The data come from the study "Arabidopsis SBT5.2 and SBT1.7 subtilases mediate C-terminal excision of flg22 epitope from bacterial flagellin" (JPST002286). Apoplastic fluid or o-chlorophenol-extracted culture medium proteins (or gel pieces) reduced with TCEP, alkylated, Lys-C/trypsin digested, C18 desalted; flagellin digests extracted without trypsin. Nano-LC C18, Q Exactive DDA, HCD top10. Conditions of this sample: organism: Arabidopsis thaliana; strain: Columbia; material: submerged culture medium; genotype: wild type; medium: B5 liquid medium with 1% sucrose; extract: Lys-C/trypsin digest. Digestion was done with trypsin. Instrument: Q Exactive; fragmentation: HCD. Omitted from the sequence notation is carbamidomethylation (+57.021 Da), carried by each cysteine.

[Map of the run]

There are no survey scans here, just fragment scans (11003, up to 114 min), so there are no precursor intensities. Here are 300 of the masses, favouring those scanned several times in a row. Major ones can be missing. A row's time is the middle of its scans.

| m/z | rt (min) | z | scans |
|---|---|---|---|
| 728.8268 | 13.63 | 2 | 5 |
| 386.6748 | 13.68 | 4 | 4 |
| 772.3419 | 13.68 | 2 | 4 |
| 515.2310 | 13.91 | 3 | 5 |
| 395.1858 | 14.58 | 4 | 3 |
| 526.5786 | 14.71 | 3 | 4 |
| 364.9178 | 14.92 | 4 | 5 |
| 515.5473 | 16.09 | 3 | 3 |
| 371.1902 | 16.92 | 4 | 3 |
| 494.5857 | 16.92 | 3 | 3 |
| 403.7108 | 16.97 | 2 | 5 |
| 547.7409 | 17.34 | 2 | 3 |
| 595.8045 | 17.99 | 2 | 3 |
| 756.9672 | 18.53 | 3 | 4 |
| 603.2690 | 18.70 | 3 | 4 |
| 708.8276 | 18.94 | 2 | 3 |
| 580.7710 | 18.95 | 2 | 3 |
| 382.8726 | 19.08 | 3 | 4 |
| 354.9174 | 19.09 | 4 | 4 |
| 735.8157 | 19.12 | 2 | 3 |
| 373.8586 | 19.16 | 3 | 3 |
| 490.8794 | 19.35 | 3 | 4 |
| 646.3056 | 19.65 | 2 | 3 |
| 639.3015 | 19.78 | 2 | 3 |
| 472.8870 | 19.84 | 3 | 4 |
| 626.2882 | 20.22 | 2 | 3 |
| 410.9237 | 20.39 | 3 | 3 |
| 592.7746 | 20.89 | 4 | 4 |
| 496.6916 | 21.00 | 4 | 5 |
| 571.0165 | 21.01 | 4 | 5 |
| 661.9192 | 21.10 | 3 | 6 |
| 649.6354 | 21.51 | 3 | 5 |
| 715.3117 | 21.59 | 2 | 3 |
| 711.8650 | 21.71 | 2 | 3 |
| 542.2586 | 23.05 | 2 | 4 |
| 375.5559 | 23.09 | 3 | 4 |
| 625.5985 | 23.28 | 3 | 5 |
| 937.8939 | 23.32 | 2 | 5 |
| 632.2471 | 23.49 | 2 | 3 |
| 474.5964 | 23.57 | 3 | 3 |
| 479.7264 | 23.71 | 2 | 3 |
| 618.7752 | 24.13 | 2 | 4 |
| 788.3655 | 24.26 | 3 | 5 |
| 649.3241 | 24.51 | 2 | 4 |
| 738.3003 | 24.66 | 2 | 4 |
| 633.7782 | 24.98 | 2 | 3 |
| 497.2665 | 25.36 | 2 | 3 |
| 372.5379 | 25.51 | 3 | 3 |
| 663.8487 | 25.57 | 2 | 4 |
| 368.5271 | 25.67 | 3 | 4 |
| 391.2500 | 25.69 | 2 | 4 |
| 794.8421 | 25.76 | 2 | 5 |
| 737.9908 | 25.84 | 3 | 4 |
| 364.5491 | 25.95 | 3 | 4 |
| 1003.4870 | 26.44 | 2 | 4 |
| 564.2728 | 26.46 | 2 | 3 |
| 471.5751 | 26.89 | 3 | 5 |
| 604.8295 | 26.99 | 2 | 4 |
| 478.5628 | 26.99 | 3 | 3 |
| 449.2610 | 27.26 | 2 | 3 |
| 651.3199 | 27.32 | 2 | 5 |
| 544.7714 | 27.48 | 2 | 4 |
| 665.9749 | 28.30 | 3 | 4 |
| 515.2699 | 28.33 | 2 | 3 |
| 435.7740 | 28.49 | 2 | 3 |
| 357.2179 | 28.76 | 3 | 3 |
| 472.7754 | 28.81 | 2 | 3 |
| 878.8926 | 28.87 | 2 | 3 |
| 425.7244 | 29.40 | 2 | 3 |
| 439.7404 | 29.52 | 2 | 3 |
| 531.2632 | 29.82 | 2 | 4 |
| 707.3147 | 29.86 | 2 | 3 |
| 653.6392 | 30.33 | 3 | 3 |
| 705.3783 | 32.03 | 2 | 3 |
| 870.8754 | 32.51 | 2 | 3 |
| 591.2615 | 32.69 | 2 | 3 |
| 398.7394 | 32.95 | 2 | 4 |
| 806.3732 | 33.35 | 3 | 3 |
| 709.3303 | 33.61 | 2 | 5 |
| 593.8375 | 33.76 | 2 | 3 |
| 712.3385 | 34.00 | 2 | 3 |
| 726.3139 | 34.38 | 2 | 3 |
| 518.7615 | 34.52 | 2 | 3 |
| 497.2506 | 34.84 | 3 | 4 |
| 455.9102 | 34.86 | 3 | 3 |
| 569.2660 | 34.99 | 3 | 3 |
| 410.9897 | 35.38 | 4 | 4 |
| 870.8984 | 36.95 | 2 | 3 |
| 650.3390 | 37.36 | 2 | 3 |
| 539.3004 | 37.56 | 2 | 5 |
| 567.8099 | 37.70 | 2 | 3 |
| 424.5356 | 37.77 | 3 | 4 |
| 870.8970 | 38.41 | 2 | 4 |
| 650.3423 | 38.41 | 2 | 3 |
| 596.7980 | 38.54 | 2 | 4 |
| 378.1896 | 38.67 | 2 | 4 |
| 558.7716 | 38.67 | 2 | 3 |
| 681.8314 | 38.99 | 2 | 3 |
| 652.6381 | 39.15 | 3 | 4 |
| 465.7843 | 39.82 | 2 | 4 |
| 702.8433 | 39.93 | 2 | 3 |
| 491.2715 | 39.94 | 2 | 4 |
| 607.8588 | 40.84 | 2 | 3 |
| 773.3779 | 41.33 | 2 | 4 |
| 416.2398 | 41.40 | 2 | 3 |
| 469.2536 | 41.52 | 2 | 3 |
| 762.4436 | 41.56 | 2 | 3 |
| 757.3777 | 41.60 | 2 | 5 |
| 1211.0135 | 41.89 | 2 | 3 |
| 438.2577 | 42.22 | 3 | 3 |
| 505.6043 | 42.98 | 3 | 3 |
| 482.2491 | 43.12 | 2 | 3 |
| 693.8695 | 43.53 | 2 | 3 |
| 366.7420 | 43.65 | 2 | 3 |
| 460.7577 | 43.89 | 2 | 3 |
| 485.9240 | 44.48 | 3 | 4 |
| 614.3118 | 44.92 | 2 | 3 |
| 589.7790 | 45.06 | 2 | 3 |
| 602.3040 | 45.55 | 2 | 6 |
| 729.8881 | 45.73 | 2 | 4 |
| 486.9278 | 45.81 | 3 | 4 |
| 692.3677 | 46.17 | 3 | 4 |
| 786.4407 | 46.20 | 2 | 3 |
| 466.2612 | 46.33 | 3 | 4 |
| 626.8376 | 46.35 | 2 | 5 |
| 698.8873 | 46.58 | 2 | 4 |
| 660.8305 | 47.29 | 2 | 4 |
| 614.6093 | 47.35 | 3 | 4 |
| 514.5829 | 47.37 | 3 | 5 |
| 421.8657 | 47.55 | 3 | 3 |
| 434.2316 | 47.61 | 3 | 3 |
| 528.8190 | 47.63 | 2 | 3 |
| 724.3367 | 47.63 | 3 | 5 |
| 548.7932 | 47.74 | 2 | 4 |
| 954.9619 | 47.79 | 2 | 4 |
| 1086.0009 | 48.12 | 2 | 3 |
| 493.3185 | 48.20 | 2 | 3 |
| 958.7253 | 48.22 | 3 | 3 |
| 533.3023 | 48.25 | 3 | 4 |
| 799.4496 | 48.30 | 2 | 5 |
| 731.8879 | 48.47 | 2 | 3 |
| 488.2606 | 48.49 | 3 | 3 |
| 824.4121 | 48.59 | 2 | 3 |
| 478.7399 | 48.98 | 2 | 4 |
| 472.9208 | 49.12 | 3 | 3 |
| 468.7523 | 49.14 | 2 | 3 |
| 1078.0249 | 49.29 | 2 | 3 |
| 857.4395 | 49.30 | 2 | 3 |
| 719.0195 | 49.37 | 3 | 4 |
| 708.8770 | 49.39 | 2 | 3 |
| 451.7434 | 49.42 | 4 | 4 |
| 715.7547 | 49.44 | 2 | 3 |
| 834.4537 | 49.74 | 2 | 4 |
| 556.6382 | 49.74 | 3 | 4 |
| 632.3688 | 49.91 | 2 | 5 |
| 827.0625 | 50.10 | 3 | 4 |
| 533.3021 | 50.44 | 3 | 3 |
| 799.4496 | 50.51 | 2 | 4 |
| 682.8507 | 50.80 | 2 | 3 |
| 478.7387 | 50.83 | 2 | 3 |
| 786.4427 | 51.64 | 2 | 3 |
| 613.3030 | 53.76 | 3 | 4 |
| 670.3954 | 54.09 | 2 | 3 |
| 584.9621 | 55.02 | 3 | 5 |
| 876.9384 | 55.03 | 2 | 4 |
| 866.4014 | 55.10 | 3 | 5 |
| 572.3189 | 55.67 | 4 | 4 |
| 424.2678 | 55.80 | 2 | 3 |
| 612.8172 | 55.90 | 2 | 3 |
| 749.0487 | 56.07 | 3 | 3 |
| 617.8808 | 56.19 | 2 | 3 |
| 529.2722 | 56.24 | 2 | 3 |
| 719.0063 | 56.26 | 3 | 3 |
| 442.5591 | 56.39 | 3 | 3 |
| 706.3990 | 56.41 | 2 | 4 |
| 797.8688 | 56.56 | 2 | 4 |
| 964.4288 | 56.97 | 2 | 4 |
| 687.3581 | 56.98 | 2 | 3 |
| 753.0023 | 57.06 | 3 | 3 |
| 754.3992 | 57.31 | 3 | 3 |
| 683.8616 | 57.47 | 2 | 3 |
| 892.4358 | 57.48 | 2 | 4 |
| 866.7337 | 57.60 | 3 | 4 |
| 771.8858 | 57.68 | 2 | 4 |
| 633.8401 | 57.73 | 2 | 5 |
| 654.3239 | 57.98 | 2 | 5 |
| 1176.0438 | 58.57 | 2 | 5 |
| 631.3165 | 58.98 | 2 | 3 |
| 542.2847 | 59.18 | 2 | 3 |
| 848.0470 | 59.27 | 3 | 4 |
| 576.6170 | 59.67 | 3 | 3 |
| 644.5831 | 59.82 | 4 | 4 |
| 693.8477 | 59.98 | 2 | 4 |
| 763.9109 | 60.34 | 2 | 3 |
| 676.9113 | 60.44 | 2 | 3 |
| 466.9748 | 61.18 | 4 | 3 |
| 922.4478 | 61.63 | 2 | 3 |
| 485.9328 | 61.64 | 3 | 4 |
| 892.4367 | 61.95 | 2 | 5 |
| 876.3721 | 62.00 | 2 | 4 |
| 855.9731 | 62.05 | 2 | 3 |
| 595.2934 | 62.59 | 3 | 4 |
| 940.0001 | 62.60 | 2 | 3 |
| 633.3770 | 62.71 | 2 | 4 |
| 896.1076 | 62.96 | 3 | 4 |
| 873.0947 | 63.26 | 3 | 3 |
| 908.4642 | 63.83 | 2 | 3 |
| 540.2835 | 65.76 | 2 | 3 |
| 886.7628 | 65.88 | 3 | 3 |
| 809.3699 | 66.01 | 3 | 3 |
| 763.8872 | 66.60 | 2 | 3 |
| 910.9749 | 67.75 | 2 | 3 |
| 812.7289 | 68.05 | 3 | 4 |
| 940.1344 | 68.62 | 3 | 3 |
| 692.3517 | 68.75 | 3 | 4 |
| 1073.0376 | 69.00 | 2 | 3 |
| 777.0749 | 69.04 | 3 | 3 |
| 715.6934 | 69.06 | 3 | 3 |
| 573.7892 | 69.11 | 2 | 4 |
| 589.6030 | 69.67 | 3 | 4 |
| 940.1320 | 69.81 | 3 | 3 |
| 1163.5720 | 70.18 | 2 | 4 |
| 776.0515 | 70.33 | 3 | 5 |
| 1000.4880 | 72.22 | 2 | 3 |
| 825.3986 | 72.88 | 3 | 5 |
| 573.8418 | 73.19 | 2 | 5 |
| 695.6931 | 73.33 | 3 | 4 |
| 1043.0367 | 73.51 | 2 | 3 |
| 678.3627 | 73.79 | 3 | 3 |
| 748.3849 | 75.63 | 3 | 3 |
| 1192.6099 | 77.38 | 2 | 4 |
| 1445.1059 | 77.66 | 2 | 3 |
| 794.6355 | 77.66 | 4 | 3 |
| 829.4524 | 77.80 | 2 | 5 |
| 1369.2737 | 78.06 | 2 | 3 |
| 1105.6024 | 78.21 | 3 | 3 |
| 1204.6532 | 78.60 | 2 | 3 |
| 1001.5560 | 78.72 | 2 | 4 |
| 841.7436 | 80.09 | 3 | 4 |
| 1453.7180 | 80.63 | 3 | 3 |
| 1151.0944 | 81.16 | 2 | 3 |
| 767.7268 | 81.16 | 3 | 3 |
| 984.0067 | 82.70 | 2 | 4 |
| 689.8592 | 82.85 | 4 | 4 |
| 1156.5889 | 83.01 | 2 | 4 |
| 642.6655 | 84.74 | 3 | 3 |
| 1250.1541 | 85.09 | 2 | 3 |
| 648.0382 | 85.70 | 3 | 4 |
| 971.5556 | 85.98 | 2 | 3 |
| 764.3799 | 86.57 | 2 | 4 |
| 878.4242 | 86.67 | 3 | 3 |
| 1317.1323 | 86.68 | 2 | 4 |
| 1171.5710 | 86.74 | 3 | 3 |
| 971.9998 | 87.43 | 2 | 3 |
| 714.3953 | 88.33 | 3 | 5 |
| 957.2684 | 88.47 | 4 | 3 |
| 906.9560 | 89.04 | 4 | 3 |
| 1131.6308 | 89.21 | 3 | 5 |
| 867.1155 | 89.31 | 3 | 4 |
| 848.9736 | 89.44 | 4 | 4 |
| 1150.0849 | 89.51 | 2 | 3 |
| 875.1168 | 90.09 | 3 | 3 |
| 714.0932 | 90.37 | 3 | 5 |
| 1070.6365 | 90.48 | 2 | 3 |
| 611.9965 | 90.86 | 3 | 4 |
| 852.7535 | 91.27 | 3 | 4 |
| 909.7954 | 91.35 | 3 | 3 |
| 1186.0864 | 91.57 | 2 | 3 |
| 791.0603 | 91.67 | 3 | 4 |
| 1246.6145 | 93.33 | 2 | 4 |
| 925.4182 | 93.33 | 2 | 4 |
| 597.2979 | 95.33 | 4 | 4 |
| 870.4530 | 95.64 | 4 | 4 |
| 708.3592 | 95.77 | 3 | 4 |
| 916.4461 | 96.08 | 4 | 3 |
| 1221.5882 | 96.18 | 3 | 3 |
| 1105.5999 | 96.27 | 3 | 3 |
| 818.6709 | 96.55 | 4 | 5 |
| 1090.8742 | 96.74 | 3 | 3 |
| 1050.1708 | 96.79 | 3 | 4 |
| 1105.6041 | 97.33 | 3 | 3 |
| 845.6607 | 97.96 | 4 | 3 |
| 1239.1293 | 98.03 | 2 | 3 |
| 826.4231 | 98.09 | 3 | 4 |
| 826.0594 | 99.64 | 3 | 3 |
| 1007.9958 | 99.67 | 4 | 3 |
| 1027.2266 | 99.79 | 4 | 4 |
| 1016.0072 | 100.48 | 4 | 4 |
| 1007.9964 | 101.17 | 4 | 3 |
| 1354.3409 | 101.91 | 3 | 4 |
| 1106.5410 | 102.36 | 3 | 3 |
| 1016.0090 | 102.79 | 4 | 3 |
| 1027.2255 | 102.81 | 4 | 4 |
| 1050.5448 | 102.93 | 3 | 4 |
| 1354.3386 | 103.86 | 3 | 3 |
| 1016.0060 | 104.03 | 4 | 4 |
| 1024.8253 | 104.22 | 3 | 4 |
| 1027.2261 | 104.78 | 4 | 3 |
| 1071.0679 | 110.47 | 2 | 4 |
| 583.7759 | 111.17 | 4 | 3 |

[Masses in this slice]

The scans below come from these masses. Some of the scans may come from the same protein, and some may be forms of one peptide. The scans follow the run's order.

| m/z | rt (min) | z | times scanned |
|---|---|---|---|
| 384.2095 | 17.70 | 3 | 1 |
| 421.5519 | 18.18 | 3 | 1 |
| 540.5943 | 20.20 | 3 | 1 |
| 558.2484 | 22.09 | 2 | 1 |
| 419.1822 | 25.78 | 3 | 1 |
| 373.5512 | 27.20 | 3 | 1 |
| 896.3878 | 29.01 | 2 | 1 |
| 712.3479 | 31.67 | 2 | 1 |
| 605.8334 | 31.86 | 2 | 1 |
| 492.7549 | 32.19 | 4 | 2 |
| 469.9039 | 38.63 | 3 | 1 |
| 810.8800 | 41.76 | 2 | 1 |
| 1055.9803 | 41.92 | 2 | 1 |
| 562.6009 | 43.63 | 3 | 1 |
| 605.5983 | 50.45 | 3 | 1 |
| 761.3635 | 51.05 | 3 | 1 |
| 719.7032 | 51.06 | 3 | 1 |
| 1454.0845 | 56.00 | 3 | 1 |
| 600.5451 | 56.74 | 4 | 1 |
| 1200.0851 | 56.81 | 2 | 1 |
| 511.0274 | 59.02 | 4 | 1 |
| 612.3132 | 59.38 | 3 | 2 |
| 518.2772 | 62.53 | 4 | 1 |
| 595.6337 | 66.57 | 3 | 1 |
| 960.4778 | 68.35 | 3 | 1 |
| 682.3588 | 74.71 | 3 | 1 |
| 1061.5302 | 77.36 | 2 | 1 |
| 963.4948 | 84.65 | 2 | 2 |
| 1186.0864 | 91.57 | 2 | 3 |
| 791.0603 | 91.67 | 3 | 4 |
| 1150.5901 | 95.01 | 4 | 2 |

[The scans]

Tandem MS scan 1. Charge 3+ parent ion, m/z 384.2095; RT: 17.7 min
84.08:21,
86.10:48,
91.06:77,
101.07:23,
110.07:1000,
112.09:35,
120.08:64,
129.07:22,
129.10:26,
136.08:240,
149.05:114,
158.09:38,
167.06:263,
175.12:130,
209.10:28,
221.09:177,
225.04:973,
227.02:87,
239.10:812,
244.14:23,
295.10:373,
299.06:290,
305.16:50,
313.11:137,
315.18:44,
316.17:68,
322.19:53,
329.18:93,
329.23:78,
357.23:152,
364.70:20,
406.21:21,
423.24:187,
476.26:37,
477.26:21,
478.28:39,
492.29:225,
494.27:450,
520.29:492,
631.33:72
Marked peaks: [(110.07, "immonium H"), (520.29, "b4"), (494.27, "y4"), (136.08, "immonium Y"), (492.29, "a4"), (423.24, "y3"), (357.23, "b3"), (175.12, "y1"), (329.18, "b5²⁺"), (329.23, "a3"), (631.33, "y5"), (316.17, "y5²⁺"), (120.08, "immonium F"), (322.19, "y2"), (305.16, "y2-NH3"), (86.10, "immonium L/I"), (158.09, "y1-NH3"), (476.26, "y4-H2O"), (112.09, "immonium R-NH3"), (209.10, "internal HA"), (244.14, "b2"), (364.70, "b6²⁺")]
Peptide: RSIYHATFR
Match confidence: 99%
From: Proteasome subunit beta type-5-A (PBE1, O23717, Arabidopsis thaliana) (or a close relative)

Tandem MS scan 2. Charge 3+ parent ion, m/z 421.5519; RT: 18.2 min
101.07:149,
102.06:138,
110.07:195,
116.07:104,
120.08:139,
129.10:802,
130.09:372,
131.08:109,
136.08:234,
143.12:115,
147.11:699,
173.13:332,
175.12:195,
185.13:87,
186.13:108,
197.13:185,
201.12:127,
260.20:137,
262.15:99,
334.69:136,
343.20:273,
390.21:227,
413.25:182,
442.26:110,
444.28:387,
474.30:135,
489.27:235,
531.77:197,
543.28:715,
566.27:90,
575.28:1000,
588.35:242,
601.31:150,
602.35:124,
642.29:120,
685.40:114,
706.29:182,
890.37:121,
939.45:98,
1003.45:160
Marked peaks: [(575.28, "y10²⁺"), (129.10, "y1-H2O"), (543.28, "b5"), (147.11, "y1"), (444.28, "y4"), (130.09, "y1-NH3"), (173.13, "a2"), (531.77, "y9²⁺"), (1003.45, "b9"), (102.06, "immonium E"), (260.20, "y2"), (201.12, "b2"), (939.45, "b9-CH4SO"), (566.27, "y10-H2O²⁺")]
Peptide: LSDRAM(ox)EPSLK
Match confidence: 99%
From: Peroxidase 44 (PER44, Q93V93, Arabidopsis thaliana)

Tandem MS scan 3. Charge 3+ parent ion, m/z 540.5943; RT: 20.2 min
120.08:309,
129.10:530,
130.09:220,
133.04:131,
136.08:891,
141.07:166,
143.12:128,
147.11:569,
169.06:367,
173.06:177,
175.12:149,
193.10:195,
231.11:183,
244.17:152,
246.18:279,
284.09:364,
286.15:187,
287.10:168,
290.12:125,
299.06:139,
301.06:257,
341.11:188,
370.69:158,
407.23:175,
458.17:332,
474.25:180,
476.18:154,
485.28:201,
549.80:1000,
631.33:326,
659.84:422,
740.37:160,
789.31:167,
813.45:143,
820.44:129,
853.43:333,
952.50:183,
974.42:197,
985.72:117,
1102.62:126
Marked peaks: [(549.80, "y10²⁺"), (136.08, "immonium Y"), (147.11, "y1"), (129.10, "y1-H2O"), (659.84, "y12²⁺"), (169.06, "b2-H2O"), (284.09, "b3-H2O"), (631.33, "y11²⁺"), (246.18, "y2"), (130.09, "y1-NH3"), (485.28, "y9²⁺"), (341.11, "b4-H2O"), (286.15, "internal ER"), (173.06, "internal GD"), (407.23, "y8²⁺"), (789.31, "b7-H2O"), (813.45, "y8")]
Peptide: EGDGYERPNEGAVVK
Match confidence: 99%
From: Peptidyl-prolyl cis-trans isomerase FKBP62 (FKBP62, Q38931, Arabidopsis thaliana)

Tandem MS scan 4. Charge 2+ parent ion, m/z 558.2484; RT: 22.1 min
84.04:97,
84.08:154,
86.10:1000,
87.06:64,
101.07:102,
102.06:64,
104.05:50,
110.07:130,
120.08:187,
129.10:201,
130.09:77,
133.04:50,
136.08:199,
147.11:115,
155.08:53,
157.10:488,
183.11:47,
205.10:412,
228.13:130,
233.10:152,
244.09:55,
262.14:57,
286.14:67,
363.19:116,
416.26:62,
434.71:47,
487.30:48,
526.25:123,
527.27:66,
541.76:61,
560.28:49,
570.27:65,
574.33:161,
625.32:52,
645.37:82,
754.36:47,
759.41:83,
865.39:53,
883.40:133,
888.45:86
Marked peaks: [(205.10, "a2"), (129.10, "y1-H2O"), (136.08, "immonium Y"), (84.08, "immonium K-NH3"), (233.10, "b2"), (883.40, "y7"), (526.25, "y4"), (363.19, "y3"), (147.11, "y1"), (84.04, "immonium E-H2O"), (130.09, "y1-NH3"), (102.06, "immonium E"), (262.14, "y2"), (865.39, "y7-H2O"), (625.32, "y5"), (104.05, "immonium M"), (754.36, "y6")]
Peptide: TMEEVYTDK
Match confidence: 99%
From: hypothetical protein (AT9943_LOCUS5795, A0A7G2E8A5, Arabidopsis thaliana)

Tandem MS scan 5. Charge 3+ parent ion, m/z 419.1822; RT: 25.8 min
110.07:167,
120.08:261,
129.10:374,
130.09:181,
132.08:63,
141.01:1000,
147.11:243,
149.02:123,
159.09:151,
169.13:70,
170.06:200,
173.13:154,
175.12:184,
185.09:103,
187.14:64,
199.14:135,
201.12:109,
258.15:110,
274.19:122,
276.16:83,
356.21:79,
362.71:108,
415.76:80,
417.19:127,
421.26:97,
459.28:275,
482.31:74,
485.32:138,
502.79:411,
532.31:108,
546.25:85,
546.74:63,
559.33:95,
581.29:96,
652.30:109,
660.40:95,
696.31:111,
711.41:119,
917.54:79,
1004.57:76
Marked peaks: [(120.08, "immonium F"), (175.12, "y1"), (110.07, "immonium H"), (417.19, "y6²⁺"), (274.19, "y2"), (696.31, "y5"), (421.26, "y3"), (581.29, "y4")]
Peptide: M(ox)QFHDCFVR
Match confidence: 99%
From: Peroxidase 44 (PER44, Q93V93, Arabidopsis thaliana)

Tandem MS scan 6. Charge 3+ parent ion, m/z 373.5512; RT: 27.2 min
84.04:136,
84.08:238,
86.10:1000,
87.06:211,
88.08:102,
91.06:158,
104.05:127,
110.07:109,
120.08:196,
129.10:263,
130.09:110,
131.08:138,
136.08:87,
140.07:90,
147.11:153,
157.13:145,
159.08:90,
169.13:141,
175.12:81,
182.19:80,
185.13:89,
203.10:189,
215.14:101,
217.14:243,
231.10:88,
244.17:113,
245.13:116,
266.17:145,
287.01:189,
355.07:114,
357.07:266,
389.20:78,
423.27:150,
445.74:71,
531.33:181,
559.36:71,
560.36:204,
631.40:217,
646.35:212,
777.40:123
Marked peaks: no ion series assigned
Peptide: unknown

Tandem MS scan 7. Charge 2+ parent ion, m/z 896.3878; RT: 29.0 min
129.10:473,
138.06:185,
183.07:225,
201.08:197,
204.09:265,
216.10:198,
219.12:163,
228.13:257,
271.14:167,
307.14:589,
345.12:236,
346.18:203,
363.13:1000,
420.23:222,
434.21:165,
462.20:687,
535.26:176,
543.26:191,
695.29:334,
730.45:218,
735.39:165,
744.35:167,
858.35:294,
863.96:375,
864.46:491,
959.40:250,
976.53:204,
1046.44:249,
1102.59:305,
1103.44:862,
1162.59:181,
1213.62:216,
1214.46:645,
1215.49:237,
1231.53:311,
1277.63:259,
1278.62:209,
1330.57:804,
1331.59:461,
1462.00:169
Marked peaks: [(363.13, "b3"), (1103.44, "y9"), (1330.57, "y11"), (462.20, "b4"), (307.14, "y2"), (129.10, "y1-H2O"), (695.29, "y5"), (1231.53, "y10"), (858.35, "y6"), (228.13, "internal VQ"), (959.40, "y7"), (1046.44, "y8"), (345.12, "b3-H2O"), (420.23, "y3"), (346.18, "internal M(ox)VV"), (216.10, "b2"), (543.26, "b5-H2O"), (535.26, "y4"), (434.21, "a4")]
Peptide: NTM(ox)VVQGSTYCDICK
Match confidence: 99%
From: hypothetical protein (AT9943_LOCUS5795, A0A7G2E8A5, Arabidopsis thaliana)

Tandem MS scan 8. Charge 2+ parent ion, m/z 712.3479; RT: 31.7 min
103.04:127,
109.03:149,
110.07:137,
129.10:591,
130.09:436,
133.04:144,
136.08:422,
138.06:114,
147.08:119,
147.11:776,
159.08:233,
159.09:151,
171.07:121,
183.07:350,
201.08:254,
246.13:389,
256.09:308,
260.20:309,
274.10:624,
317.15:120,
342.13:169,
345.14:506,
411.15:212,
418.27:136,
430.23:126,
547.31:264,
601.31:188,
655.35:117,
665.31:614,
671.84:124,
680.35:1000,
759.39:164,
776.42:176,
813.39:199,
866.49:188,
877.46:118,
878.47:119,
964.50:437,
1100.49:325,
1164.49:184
Marked peaks: [(680.35, "precursor-CH4SO²⁺"), (147.11, "y1"), (665.31, "b5"), (129.10, "y1-H2O"), (130.09, "y1-NH3"), (260.20, "y2"), (547.31, "y5"), (813.39, "b7-CH4SO"), (601.31, "b5-CH4SO"), (342.13, "internal PDE"), (759.39, "y7"), (418.27, "y4")]
Peptide: RM(ox)DFVPDESAIK
Match confidence: 90%
From: Small ribosomal subunit protein eS17z (RPS17A, P49205, Arabidopsis thaliana) (or a close relative)

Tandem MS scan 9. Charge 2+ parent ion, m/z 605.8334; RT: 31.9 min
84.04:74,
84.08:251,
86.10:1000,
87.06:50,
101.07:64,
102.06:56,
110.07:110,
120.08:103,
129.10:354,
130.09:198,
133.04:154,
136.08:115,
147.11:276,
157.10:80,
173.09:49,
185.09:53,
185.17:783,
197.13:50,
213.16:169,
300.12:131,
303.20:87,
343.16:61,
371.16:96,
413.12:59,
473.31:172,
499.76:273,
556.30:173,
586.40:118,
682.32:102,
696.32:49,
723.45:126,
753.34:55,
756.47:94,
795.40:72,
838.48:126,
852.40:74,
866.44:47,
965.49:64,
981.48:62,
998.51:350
Marked peaks: [(86.10, "immonium L/I"), (185.17, "a2"), (129.10, "y1-H2O"), (998.51, "y9"), (147.11, "y1"), (499.76, "y9²⁺"), (84.08, "immonium K-NH3"), (130.09, "y1-NH3"), (556.30, "y10²⁺"), (473.31, "y5"), (213.16, "b2"), (133.04, "immonium C(cam)"), (723.45, "y7"), (838.48, "y8"), (586.40, "y6"), (110.07, "immonium H"), (303.20, "y3"), (157.10, "internal GV"), (965.49, "b9"), (981.48, "y9-NH3"), (413.12, "internal CDH")]
Peptide: VICDHLGLGVK
Match confidence: 99%
From: UDP-arabinopyranose mutase 1 (RGP1, Q9SRT9, Arabidopsis thaliana)

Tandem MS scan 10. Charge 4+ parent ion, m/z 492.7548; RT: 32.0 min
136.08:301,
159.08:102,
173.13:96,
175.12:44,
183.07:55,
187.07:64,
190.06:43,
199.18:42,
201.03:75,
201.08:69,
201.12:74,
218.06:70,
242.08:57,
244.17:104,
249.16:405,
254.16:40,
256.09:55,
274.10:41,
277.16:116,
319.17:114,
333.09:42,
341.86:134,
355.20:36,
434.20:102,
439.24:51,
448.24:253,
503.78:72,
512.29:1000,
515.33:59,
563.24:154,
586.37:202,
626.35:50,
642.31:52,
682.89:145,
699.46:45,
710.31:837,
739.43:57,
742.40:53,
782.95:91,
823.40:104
Marked peaks: [(512.29, "y9²⁺"), (682.89, "y12²⁺"), (341.86, "y9³⁺"), (782.95, "y14²⁺"), (503.78, "y9-NH3²⁺"), (218.06, "b2"), (739.43, "y13²⁺"), (256.09, "internal DAS-H2O"), (626.35, "y11²⁺"), (190.06, "a2"), (333.09, "b3"), (274.10, "internal DAS")]
Peptide: GCDASLLIDPRPGRPSEK
Match confidence: 90%
From: Peroxidase 44 (PER44, Q93V93, Arabidopsis thaliana)
Likely interfering peptide: YLFEDGSR [z=2] - y1 175.12, b2 277.16, y3 319.17, y4 434.20, y5 563.24, y6 710.31, y7 823.40

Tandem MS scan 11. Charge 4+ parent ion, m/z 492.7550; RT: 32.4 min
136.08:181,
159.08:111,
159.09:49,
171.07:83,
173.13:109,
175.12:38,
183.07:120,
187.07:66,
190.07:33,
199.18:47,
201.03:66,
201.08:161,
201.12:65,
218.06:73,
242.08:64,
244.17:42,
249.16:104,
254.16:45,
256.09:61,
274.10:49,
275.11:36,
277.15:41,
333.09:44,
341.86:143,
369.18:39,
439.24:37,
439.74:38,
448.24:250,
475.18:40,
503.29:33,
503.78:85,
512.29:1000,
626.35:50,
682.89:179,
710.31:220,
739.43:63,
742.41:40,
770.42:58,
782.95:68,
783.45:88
The same precursor as scan 10 and at about the same time. The peaks in common include scan 10's b2, b3, y9²⁺, y9³⁺, y11²⁺, y12²⁺, y13²⁺ and y14²⁺.
Marked peaks: [(512.29, "y9²⁺"), (682.89, "y12²⁺"), (341.86, "y9³⁺"), (159.08, "internal AS"), (173.13, "internal SL-CO"), (783.45, "y14²⁺ iso1"), (503.78, "y9-NH3²⁺"), (218.06, "b2"), (782.95, "y14²⁺"), (187.07, "internal DA"), (201.12, "internal SL"), (739.43, "y13²⁺"), (256.09, "internal DAS-H2O"), (770.42, "y7"), (626.35, "y11²⁺"), (274.10, "internal DAS"), (254.16, "internal PR"), (333.09, "b3"), (190.07, "a2"), (503.29, "y9-H2O²⁺")]
Peptide: GCDASLLIDPRPGRPSEK
Match confidence: 90%
From: Peroxidase 44 (PER44, Q93V93, Arabidopsis thaliana)

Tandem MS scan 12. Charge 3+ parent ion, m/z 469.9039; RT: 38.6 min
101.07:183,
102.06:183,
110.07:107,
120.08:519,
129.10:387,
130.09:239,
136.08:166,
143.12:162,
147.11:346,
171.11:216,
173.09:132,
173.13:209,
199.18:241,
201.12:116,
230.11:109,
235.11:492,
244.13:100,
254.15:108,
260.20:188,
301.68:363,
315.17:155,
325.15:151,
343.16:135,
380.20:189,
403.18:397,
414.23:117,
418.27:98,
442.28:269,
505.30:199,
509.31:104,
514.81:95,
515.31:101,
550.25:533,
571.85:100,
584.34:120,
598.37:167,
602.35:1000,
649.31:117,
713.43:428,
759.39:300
Compared with scan 8, this peptide measures about 15.99 Da lighter. The peaks in common include scan 8's y1, y2, y4 and y7. Shifted by that mass: that scan's b5 to 649.31.
Marked peaks: [(550.25, "b4"), (120.08, "immonium F"), (403.18, "b3"), (129.10, "y1-H2O"), (147.11, "y1"), (759.39, "y7"), (130.09, "y1-NH3"), (380.20, "y7²⁺"), (260.20, "y2"), (102.06, "immonium E"), (649.31, "b5"), (201.12, "y4-NH3²⁺"), (418.27, "y4")]
Peptide: RMDFVPDESAIK
Match confidence: 99%
From: Small ribosomal subunit protein eS17z (RPS17A, P49205, Arabidopsis thaliana) (or a close relative)

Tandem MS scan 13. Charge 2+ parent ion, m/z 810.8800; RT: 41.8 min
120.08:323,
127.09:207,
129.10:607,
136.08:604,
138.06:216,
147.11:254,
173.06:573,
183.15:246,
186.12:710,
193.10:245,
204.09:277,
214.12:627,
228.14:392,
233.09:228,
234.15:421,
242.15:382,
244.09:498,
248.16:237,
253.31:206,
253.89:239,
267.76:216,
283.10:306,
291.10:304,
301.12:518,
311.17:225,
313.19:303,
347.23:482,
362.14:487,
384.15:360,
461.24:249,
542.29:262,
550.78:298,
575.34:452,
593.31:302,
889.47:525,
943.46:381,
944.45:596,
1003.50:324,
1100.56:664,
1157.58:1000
Marked peaks: [(1157.58, "y11"), (1100.56, "y10"), (129.10, "y1-H2O"), (136.08, "immonium Y"), (173.06, "b2"), (889.47, "y8"), (301.12, "b4"), (244.09, "b3"), (347.23, "y3"), (575.34, "y5"), (234.15, "y2"), (242.15, "internal QL"), (384.15, "internal GPND"), (1003.50, "y9"), (283.10, "b4-H2O"), (313.19, "internal AQL"), (550.78, "y10²⁺"), (147.11, "y1")]
Peptide: DGAGYGPNDAQLDLSK
Match confidence: 99%
From: Ureidoglycolate hydrolase (At2g35810, A0A654EZ82, Arabidopsis thaliana)

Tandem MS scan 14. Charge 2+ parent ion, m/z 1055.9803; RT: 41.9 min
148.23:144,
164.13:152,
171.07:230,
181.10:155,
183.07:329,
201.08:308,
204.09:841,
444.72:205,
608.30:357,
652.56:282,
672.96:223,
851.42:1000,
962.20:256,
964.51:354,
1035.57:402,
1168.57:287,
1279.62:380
Marked peaks: [(851.42, "y9"), (1279.62, "y13"), (608.30, "y6"), (964.51, "y10")]
Peptide: AGEALDM(ox)QEDALGSVTSTGSR
Match confidence: 60%
From: Major capsid protein (PSPTO_3407, Q87ZL7, Pseudomonas syringae), if the peptide is right

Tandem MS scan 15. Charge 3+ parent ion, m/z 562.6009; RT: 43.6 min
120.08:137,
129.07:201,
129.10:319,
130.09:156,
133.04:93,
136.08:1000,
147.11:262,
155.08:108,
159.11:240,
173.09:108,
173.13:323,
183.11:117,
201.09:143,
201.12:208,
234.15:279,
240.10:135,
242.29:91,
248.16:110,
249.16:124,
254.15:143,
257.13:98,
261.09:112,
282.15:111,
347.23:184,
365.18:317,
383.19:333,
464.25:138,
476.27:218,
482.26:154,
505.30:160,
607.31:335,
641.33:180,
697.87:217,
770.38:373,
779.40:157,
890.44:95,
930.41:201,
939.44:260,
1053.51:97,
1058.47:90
Marked peaks: [(136.08, "immonium Y"), (770.38, "y6"), (607.31, "y5"), (383.19, "b4-H2O"), (173.13, "internal VT-CO"), (129.10, "y1-H2O"), (234.15, "y2"), (147.11, "y1"), (476.27, "y4"), (201.12, "internal VT"), (930.41, "y7"), (347.23, "y3"), (130.09, "y1-NH3"), (482.26, "b5-H2O"), (201.09, "b2"), (183.11, "internal VT-H2O"), (261.09, "internal ME"), (282.15, "b3-H2O"), (173.09, "a2"), (257.13, "internal QQ"), (133.04, "immonium C(cam)"), (1058.47, "y8")]
Peptide: EAVTVQQCYMELSK
Match confidence: 99%
From: UDP-arabinopyranose mutase 1 (RGP1, Q9SRT9, Arabidopsis thaliana)

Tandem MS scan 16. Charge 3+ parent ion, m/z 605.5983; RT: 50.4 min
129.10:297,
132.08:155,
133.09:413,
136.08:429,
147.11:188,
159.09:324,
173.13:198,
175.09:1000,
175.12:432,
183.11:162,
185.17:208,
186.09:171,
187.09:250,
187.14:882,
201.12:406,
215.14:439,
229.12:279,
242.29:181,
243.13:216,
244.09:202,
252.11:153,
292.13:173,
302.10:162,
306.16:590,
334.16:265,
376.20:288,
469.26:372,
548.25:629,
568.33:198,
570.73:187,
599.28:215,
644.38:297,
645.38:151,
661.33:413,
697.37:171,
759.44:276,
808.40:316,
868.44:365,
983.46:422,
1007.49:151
Marked peaks: [(306.16, "a2"), (159.09, "immonium W"), (334.16, "b2"), (599.28, "y6"), (570.73, "y10²⁺")]
Peptide: FWEVICDEHGIDHTG
Match confidence: 60%
From: Tubulin beta-4 chain (TUBB4, P24636, Arabidopsis thaliana), if the peptide is right

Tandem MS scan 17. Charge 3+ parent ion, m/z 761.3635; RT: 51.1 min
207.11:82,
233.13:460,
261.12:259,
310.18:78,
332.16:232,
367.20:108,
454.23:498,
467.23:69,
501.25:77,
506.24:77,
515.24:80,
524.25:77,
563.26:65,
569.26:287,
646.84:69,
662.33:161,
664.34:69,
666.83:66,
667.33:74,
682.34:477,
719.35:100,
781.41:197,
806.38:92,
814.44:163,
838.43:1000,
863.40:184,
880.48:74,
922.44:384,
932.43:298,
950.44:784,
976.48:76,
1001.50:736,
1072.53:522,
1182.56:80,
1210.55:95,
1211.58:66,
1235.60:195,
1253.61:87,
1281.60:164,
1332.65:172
Marked peaks: [(838.43, "y8"), (950.44, "b10"), (1001.50, "y9"), (1072.53, "y10"), (454.23, "y4"), (682.34, "y6"), (233.13, "internal PY-CO"), (922.44, "a10"), (932.43, "b10-H2O"), (569.26, "y5"), (261.12, "internal PY"), (332.16, "internal PYA"), (781.41, "y7"), (1235.60, "y11"), (863.40, "b9"), (1332.65, "y12"), (1281.60, "b13"), (662.33, "b6"), (367.20, "y3"), (719.35, "b7"), (1210.55, "b12"), (806.38, "b8"), (515.24, "b11-H2O²⁺"), (1182.56, "a12"), (310.18, "y2"), (501.25, "y9²⁺"), (506.24, "internal DRFS"), (524.25, "b11²⁺"), (667.33, "y12²⁺ iso1"), (664.34, "y6-H2O"), (666.83, "y12²⁺"), (563.26, "b5")]
Peptide: GDRFSVGSGSPYAYGVLDSGYK
Match confidence: 99%
From: Proteasome subunit beta type-5-A (PBE1, O23717, Arabidopsis thaliana) (or a close relative)

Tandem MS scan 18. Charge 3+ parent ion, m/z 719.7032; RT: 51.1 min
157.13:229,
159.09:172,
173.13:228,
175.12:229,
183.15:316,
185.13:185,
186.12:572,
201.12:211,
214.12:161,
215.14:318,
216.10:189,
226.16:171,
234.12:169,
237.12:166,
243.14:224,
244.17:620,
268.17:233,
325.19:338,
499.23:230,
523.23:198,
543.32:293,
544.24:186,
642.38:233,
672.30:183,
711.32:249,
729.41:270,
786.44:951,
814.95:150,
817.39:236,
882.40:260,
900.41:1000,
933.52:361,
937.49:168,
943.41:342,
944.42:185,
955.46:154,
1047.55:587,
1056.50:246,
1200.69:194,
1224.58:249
Marked peaks: [(900.41, "b9"), (786.44, "y8"), (244.17, "y2"), (1047.55, "y10"), (186.12, "internal GK"), (933.52, "y9"), (325.19, "internal PIN"), (215.14, "internal EL-CO"), (543.32, "y5"), (729.41, "y7"), (882.40, "b9-H2O"), (1224.58, "b12"), (642.38, "y6"), (499.23, "b10²⁺"), (243.14, "internal EL"), (201.12, "a2"), (226.16, "y2-H2O")]
Peptide: LDQGKGDDAPINFGSVGELPK
Match confidence: 90%
From: Proton pump-interactor 1 (PPI1, O23144, Arabidopsis thaliana)

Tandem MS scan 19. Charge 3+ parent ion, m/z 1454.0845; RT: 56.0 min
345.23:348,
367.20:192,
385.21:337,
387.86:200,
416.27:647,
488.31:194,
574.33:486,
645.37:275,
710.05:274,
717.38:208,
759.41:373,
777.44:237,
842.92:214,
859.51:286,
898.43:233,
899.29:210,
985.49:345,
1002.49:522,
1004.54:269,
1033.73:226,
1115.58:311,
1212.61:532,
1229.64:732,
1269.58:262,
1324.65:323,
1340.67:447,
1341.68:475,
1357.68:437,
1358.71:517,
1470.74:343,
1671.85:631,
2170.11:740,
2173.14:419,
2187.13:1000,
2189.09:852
Marked peaks: no ion series assigned
Peptide: no reliable match

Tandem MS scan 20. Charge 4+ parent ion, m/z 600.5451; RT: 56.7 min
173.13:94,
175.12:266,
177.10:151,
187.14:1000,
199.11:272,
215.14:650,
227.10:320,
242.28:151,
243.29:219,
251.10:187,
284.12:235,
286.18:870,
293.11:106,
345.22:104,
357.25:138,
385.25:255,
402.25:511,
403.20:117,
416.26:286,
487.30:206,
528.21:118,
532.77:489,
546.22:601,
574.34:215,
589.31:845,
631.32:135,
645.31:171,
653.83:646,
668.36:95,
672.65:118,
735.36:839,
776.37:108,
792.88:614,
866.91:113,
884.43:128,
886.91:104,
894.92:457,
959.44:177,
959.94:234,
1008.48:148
Marked peaks: [(187.14, "a2"), (286.18, "b3"), (589.31, "y9²⁺"), (735.36, "y11²⁺"), (215.14, "b2"), (653.83, "y10²⁺"), (792.88, "y12²⁺"), (546.22, "internal PEGFD"), (402.25, "y3"), (532.77, "y8²⁺"), (894.92, "y14²⁺"), (227.10, "internal PE"), (199.11, "internal PE-CO"), (175.12, "y1"), (385.25, "b4"), (284.12, "internal PEG"), (959.94, "y15²⁺ iso1"), (959.44, "y15²⁺"), (645.31, "y10-NH3²⁺"), (357.25, "a4"), (631.32, "y5"), (884.43, "y7-NH3"), (293.11, "internal YE"), (668.36, "b7")]
Peptide: TIAVPEGFDYELYNRNDINR
Match confidence: 99%
From: UDP-arabinopyranose mutase 1 (RGP1, Q9SRT9, Arabidopsis thaliana)

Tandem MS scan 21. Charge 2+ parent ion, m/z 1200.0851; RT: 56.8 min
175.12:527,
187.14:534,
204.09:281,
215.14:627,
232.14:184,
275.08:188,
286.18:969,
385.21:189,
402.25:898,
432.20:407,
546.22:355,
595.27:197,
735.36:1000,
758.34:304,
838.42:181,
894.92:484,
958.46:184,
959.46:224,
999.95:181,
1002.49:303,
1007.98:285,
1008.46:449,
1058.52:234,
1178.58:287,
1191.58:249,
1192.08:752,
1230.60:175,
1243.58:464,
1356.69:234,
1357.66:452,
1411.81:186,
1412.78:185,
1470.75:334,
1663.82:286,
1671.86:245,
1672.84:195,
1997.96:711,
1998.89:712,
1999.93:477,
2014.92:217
The same neutral mass as scan 20, in a different charge state and at about the same time. Shared peaks include that scan's b2, b3, y1, y3, y11²⁺, y14²⁺ and y15²⁺.
Marked peaks: [(735.36, "y11²⁺"), (286.18, "b3"), (402.25, "y3"), (1997.96, "b17"), (215.14, "b2"), (187.14, "a2"), (175.12, "y1"), (894.92, "y14²⁺"), (546.22, "internal PEGFD"), (1007.98, "y16²⁺"), (1191.58, "precursor-NH3²⁺"), (959.46, "y15²⁺"), (2014.92, "y16"), (385.21, "y3-NH3")]
Peptide: TIAVPEGFDYELYNRNDINR
Match confidence: 90%
From: UDP-arabinopyranose mutase 1 (RGP1, Q9SRT9, Arabidopsis thaliana)

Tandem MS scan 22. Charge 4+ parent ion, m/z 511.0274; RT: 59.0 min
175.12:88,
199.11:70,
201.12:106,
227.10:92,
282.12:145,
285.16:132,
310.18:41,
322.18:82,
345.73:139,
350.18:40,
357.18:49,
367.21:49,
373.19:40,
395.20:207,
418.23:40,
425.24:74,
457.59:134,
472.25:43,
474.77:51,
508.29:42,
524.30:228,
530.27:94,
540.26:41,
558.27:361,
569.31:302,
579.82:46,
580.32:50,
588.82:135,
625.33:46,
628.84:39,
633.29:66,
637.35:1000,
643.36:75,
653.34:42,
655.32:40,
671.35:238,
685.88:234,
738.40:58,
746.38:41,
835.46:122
Marked peaks: [(637.35, "y10²⁺"), (558.27, "b5"), (671.35, "b6"), (685.88, "y11²⁺"), (524.30, "y8²⁺"), (395.20, "b4"), (282.12, "b3"), (345.73, "y5²⁺"), (588.82, "y9²⁺"), (457.59, "y11³⁺"), (530.27, "a5"), (227.10, "internal PE"), (175.12, "y1"), (643.36, "a6"), (425.24, "y10³⁺"), (199.11, "internal PE-CO"), (474.77, "y7²⁺"), (580.32, "y9-H2O²⁺ iso1"), (367.21, "a4"), (579.82, "y9-H2O²⁺"), (653.34, "b6-H2O"), (540.26, "b5-H2O"), (628.84, "y10-NH3²⁺")]
Peptide: SGHLYIPPEVEEIRVFR
Match confidence: 99%
From: Ureidoglycolate hydrolase (At2g35810, A0A654EZ82, Arabidopsis thaliana)

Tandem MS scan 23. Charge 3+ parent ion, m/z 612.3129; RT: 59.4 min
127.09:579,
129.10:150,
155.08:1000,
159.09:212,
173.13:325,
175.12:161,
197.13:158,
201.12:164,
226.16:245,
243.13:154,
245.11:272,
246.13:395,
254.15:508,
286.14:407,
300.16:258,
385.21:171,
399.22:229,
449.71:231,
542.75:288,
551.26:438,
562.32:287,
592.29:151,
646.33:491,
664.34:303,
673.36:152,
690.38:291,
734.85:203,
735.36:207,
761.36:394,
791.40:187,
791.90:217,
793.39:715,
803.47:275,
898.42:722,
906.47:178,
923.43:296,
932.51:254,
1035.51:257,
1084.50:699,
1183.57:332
Marked peaks: [(155.08, "b2"), (898.42, "y7"), (1084.50, "y8"), (127.09, "a2"), (254.15, "b3"), (646.33, "y5"), (286.14, "internal DAV"), (761.36, "y6"), (1183.57, "y9"), (542.75, "y8²⁺"), (300.16, "internal IDA"), (226.16, "a3"), (449.71, "y7²⁺"), (399.22, "internal VIDA"), (791.90, "y13²⁺ iso1"), (159.09, "immonium W"), (735.36, "y12²⁺ iso1"), (734.85, "y12²⁺"), (791.40, "y13²⁺"), (385.21, "internal DAVV"), (175.12, "y1"), (197.13, "internal PV"), (592.29, "y9²⁺")]
Peptide: GPVIDAVVWHDGEVWR
Match confidence: 99%
From: Tripeptidyl-peptidase 2 (TPP2, F4JVN6, Arabidopsis thaliana)

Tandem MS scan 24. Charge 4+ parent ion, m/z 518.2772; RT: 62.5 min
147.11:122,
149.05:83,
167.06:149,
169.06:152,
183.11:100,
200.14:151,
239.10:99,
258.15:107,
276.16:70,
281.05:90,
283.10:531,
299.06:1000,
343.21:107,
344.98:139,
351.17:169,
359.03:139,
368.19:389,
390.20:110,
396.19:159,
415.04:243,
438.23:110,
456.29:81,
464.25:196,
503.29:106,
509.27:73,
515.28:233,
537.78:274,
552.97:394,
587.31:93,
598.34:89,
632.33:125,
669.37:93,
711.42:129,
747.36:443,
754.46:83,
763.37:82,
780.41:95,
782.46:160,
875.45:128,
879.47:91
Marked peaks: [(283.10, "b3-H2O"), (747.36, "y6"), (552.97, "y15³⁺"), (537.78, "y10²⁺"), (515.28, "y14³⁺"), (396.19, "b4-H2O"), (169.06, "b2-H2O"), (200.14, "internal AK"), (875.45, "y7"), (632.33, "y5"), (147.11, "y1"), (438.23, "y7²⁺"), (390.20, "y3"), (258.15, "y2-H2O"), (503.29, "y4"), (780.41, "b7-H2O"), (587.31, "y11²⁺"), (879.47, "b8-H2O"), (509.27, "y9²⁺"), (276.16, "y2")]
Peptide: EGNIIDRVVGAAKDEINEK
Match confidence: 99%
From: Thioredoxin H5 (TRX5, Q39241, Arabidopsis thaliana)

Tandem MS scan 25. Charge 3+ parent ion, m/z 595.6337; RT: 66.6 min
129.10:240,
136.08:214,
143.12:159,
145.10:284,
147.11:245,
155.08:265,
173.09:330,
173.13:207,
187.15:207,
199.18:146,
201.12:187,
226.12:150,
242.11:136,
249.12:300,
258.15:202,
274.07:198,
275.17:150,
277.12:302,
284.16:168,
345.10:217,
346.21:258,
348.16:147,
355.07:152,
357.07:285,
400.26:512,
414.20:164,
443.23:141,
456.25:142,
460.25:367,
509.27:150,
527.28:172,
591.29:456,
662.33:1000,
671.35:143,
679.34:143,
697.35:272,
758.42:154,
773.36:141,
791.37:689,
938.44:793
Marked peaks: no ion series assigned
Peptide: unknown

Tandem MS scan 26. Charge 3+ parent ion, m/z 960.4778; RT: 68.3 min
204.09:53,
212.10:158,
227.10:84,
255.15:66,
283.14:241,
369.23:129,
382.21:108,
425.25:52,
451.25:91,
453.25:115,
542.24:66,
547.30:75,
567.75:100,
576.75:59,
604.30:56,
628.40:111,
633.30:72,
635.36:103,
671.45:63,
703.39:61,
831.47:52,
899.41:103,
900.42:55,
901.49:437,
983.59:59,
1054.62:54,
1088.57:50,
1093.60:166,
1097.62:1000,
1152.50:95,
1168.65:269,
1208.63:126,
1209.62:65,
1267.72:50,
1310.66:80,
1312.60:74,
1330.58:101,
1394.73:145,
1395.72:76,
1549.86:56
Marked peaks: [(1097.62, "y9"), (901.49, "y7"), (1168.65, "y10"), (283.14, "internal APGG"), (212.10, "internal PGG"), (453.25, "internal PGGAVA"), (382.21, "internal PGGAV"), (899.41, "b10"), (1330.58, "b14"), (451.25, "y7²⁺"), (1312.60, "b14-H2O"), (703.39, "y5"), (1549.86, "y15"), (1267.72, "y11")]
Peptide: GPTSDGDLGVCISAPGGAVAPVPTWTLQR
Match confidence: 90%
From: Tripeptidyl-peptidase 2 (TPP2, F4JVN6, Arabidopsis thaliana)

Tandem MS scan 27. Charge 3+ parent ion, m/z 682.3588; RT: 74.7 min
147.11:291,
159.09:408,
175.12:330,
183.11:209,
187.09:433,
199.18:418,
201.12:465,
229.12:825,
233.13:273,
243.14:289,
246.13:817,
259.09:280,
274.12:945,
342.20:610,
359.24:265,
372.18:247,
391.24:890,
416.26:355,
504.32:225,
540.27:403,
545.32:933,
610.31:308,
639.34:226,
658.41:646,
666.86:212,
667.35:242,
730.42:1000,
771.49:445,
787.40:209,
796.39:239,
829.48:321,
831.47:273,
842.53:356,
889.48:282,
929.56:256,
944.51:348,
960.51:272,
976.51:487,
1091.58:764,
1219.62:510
Marked peaks: [(229.12, "b2"), (342.20, "b3"), (1219.62, "y10"), (976.51, "y8"), (201.12, "a2"), (159.09, "immonium W"), (540.27, "y4"), (610.31, "y10²⁺"), (147.11, "y1"), (889.48, "y7"), (372.18, "internal LEE"), (667.35, "y11²⁺ iso1"), (639.34, "y5"), (666.86, "y11²⁺")]
Peptide: LDLLEEIGWSHLVTYEK
Match confidence: 99%
From: Tripeptidyl-peptidase 2 (TPP2, F4JVN6, Arabidopsis thaliana)

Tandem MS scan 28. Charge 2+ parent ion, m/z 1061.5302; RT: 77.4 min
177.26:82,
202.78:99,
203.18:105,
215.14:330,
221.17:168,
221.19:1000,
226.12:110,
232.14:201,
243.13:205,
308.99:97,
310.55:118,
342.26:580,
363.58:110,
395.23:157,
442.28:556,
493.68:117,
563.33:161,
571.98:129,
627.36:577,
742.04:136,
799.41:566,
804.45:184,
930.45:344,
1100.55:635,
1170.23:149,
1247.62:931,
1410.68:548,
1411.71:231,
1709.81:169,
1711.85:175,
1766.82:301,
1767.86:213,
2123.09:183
Marked peaks: [(1247.62, "y12"), (1100.55, "y11"), (627.36, "y6"), (799.41, "y8"), (442.28, "y4"), (1410.68, "y13"), (930.45, "y9"), (215.14, "a2"), (1766.82, "y17"), (243.13, "b2"), (232.14, "y2"), (1709.81, "y16"), (395.23, "b4-H2O"), (226.12, "internal QP")]
Peptide: ELIGPAMYFGLMGDGQPIGR
Match confidence: 99%
From: UDP-arabinopyranose mutase 1 (RGP1, Q9SRT9, Arabidopsis thaliana) (or a close relative)

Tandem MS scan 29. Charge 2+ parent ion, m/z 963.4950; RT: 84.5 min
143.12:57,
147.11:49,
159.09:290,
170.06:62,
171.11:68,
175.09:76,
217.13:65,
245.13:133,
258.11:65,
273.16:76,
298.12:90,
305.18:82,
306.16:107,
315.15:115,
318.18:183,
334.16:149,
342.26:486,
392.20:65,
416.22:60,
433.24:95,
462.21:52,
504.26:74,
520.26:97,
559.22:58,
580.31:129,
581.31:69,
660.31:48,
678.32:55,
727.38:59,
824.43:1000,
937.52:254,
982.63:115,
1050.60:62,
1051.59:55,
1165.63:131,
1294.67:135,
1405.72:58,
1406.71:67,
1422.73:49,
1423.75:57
Marked peaks: [(824.43, "y7"), (159.09, "immonium W"), (937.52, "y8"), (318.18, "b3"), (334.16, "internal FW"), (1294.67, "y11"), (245.13, "internal PF"), (1165.63, "y10"), (580.31, "y5"), (315.15, "internal WQ"), (306.16, "internal FW-CO"), (520.26, "internal PFFQ"), (433.24, "y4"), (305.18, "y3"), (504.26, "b4"), (171.11, "b2"), (258.11, "internal QE"), (217.13, "internal PF-CO"), (392.20, "internal PFF"), (1050.60, "y9"), (416.22, "y4-NH3"), (727.38, "y6"), (1405.72, "y12-NH3"), (559.22, "internal WQED"), (143.12, "a2"), (1423.75, "y12 iso1"), (678.32, "internal PFFQSA"), (462.21, "internal FWQ"), (147.11, "y1"), (1422.73, "y12")]
Peptide: GIFWQEDIIPFFQSAK
Match confidence: 99%
From: UDP-arabinopyranose mutase 1 (RGP1, Q9SRT9, Arabidopsis thaliana)

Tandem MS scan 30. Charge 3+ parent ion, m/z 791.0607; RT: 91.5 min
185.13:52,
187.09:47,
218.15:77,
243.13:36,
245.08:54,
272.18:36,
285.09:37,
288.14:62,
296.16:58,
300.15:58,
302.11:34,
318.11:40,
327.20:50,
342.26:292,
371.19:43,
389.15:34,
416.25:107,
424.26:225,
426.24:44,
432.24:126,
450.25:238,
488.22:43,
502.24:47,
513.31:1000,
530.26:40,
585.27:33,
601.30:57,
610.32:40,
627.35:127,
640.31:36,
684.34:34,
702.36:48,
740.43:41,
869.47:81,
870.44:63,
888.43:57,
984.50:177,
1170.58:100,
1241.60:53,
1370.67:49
Marked peaks: [(513.31, "y5"), (424.26, "internal PPTK"), (984.50, "y9"), (627.35, "y6"), (416.25, "y4"), (1170.58, "y10"), (869.47, "y8"), (218.15, "y2"), (288.14, "internal TW"), (296.16, "internal PPT"), (300.15, "b3"), (888.43, "b8"), (601.30, "b6"), (245.08, "internal DE"), (1241.60, "y11"), (185.13, "b2"), (327.20, "internal PTK"), (1370.67, "y12"), (702.36, "b7"), (502.24, "b5"), (426.24, "y8-H2O²⁺"), (371.19, "b4"), (740.43, "y7"), (610.32, "y6-NH3"), (530.26, "internal TWIE"), (318.11, "internal DAM"), (243.13, "internal IE"), (389.15, "internal ADAM"), (302.11, "internal WD"), (684.34, "b7-H2O")]
Peptide: LADAMVTWIEAWDELNPPTKA
Match confidence: 99%
From: UDP-arabinopyranose mutase 1 (RGP1, Q9SRT9, Arabidopsis thaliana)

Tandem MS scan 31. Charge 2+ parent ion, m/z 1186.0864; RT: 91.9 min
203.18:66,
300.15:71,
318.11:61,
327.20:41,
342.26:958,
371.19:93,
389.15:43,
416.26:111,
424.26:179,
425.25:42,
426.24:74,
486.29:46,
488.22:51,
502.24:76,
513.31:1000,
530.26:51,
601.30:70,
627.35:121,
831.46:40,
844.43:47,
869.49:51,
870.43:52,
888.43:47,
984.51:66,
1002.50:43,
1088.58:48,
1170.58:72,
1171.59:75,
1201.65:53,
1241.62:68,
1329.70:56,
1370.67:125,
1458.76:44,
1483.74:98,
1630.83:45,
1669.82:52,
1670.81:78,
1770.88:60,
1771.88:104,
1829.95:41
The same neutral mass as scan 30, at another charge and at about the same time. Shared peaks include that scan's y4, y5, y6, y8, y9, y10, y11 and y12.
Marked peaks: [(513.31, "y5"), (424.26, "internal PPTK"), (1370.67, "y12"), (627.35, "y6"), (416.26, "y4"), (1771.88, "y15 iso1"), (1483.74, "y13"), (371.19, "b4"), (1670.81, "y14 iso1"), (502.24, "b5"), (1171.59, "y10 iso1"), (1170.58, "y10"), (300.15, "b3"), (601.30, "b6"), (1241.62, "y11"), (984.51, "y9"), (318.11, "internal DAM"), (1770.88, "y15"), (1669.82, "y14"), (870.43, "b8-H2O"), (869.49, "y8"), (530.26, "internal TWIE"), (888.43, "b8"), (389.15, "internal ADAM"), (327.20, "internal PTK")]
Peptide: LADAMVTWIEAWDELNPPTKA
Match confidence: 99%
From: UDP-arabinopyranose mutase 1 (RGP1, Q9SRT9, Arabidopsis thaliana)

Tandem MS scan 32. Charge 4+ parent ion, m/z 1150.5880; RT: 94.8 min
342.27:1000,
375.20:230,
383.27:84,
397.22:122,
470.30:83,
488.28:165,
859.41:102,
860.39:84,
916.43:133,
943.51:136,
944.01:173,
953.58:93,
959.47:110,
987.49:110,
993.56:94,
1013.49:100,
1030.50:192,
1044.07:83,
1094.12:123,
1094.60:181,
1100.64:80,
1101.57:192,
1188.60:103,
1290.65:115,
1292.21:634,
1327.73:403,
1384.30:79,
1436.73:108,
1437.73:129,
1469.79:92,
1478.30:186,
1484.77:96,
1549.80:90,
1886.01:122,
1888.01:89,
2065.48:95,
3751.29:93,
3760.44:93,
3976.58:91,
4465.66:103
Marked peaks: no ion series assigned
Peptide: not identified

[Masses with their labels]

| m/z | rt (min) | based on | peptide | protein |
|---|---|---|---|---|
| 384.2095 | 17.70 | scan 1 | RSIYHATFR | PBE1 (or a close relative) |
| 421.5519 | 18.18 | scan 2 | LSDRAM(ox)EPSLK | PER44 |
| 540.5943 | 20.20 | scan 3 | EGDGYERPNEGAVVK | FKBP62 |
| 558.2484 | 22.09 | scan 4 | TMEEVYTDK | hypothetical protein (A0A7G2E8A5) |
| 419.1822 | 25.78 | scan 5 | M(ox)QFHDCFVR | PER44 |
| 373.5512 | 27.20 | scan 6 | unlabelled | - |
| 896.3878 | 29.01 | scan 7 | NTM(ox)VVQGSTYCDICK | hypothetical protein (A0A7G2E8A5) |
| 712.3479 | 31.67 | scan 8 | RM(ox)DFVPDESAIK | RPS17A (or a close relative) |
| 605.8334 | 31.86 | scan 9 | VICDHLGLGVK | RGP1 |
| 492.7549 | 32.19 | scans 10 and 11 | GCDASLLIDPRPGRPSEK | PER44 |
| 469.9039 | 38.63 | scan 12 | RMDFVPDESAIK | RPS17A (or a close relative) |
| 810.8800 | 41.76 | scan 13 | DGAGYGPNDAQLDLSK | Ureidoglycolate hydrolase (A0A654EZ82) |
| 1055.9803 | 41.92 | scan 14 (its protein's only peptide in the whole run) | AGEALDM(ox)QEDALGSVTSTGSR (uncertain) | Major capsid protein (Q87ZL7), if the peptide is right (rests on one peptide) |
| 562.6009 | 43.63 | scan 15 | EAVTVQQCYMELSK | RGP1 |
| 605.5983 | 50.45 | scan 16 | FWEVICDEHGIDHTG (uncertain) | TUBB4, if the peptide is right |
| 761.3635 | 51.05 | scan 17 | GDRFSVGSGSPYAYGVLDSGYK | PBE1 (or a close relative) |
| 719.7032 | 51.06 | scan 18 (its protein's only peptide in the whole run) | LDQGKGDDAPINFGSVGELPK | PPI1 (rests on one peptide) |
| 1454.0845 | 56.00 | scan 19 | unlabelled | - |
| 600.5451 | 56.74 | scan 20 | TIAVPEGFDYELYNRNDINR | RGP1 |
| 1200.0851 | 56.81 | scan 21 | TIAVPEGFDYELYNRNDINR | RGP1 |
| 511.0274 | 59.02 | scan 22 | SGHLYIPPEVEEIRVFR | Ureidoglycolate hydrolase (A0A654EZ82) |
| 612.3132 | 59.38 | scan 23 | GPVIDAVVWHDGEVWR | TPP2 |
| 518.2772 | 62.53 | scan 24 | EGNIIDRVVGAAKDEINEK | TRX5 |
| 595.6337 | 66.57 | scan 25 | unlabelled | - |
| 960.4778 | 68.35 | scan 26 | GPTSDGDLGVCISAPGGAVAPVPTWTLQR | TPP2 |
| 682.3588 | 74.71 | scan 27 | LDLLEEIGWSHLVTYEK | TPP2 |
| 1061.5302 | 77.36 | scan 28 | ELIGPAMYFGLMGDGQPIGR | RGP1 (or a close relative) |
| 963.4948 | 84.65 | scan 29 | GIFWQEDIIPFFQSAK | RGP1 |
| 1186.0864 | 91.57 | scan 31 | LADAMVTWIEAWDELNPPTKA | RGP1 |
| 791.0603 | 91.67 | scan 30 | LADAMVTWIEAWDELNPPTKA | RGP1 |
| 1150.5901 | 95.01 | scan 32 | unlabelled | - |

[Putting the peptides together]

- Scans 1 and 17: 2 peptides of Proteasome subunit beta type-5-A (PBE1, O23717, Arabidopsis thaliana). These scans cover residues 180-201 and 215-223 of its 274 residues. Each could also come from a close relative.
- Scans 2, 5, 10 and 11: 3 peptides of Peroxidase 44 (PER44, Q93V93, Arabidopsis thaliana). These scans cover residues 59-85 and 201-211 of its 310 residues.
- Scans 4 and 7: 2 peptides of hypothetical protein (AT9943_LOCUS5795, A0A7G2E8A5, Arabidopsis thaliana). These scans cover residues 28-42 and 82-90 of its 185 residues.
- Scans 9, 15, 20, 21, 28, 29, 30 and 31: 6 peptides of UDP-arabinopyranose mutase 1 (RGP1, Q9SRT9, Arabidopsis thaliana). These scans cover residues 58-77, 224-243, 255-265, 289-304, 308-321 and 337-357 of its 357 residues. 1 of the peptides could also come from a close relative.
- Scans 13 and 22: 2 peptides of Ureidoglycolate hydrolase (At2g35810, A0A654EZ82, Arabidopsis thaliana). These scans cover residues 46-61 and 125-141 of its 199 residues.
- Scans 23, 26 and 27: 3 peptides of Tripeptidyl-peptidase 2 (TPP2, F4JVN6, Arabidopsis thaliana). These scans cover residues 294-309, 522-550 and 1350-1366 of its 1380 residues.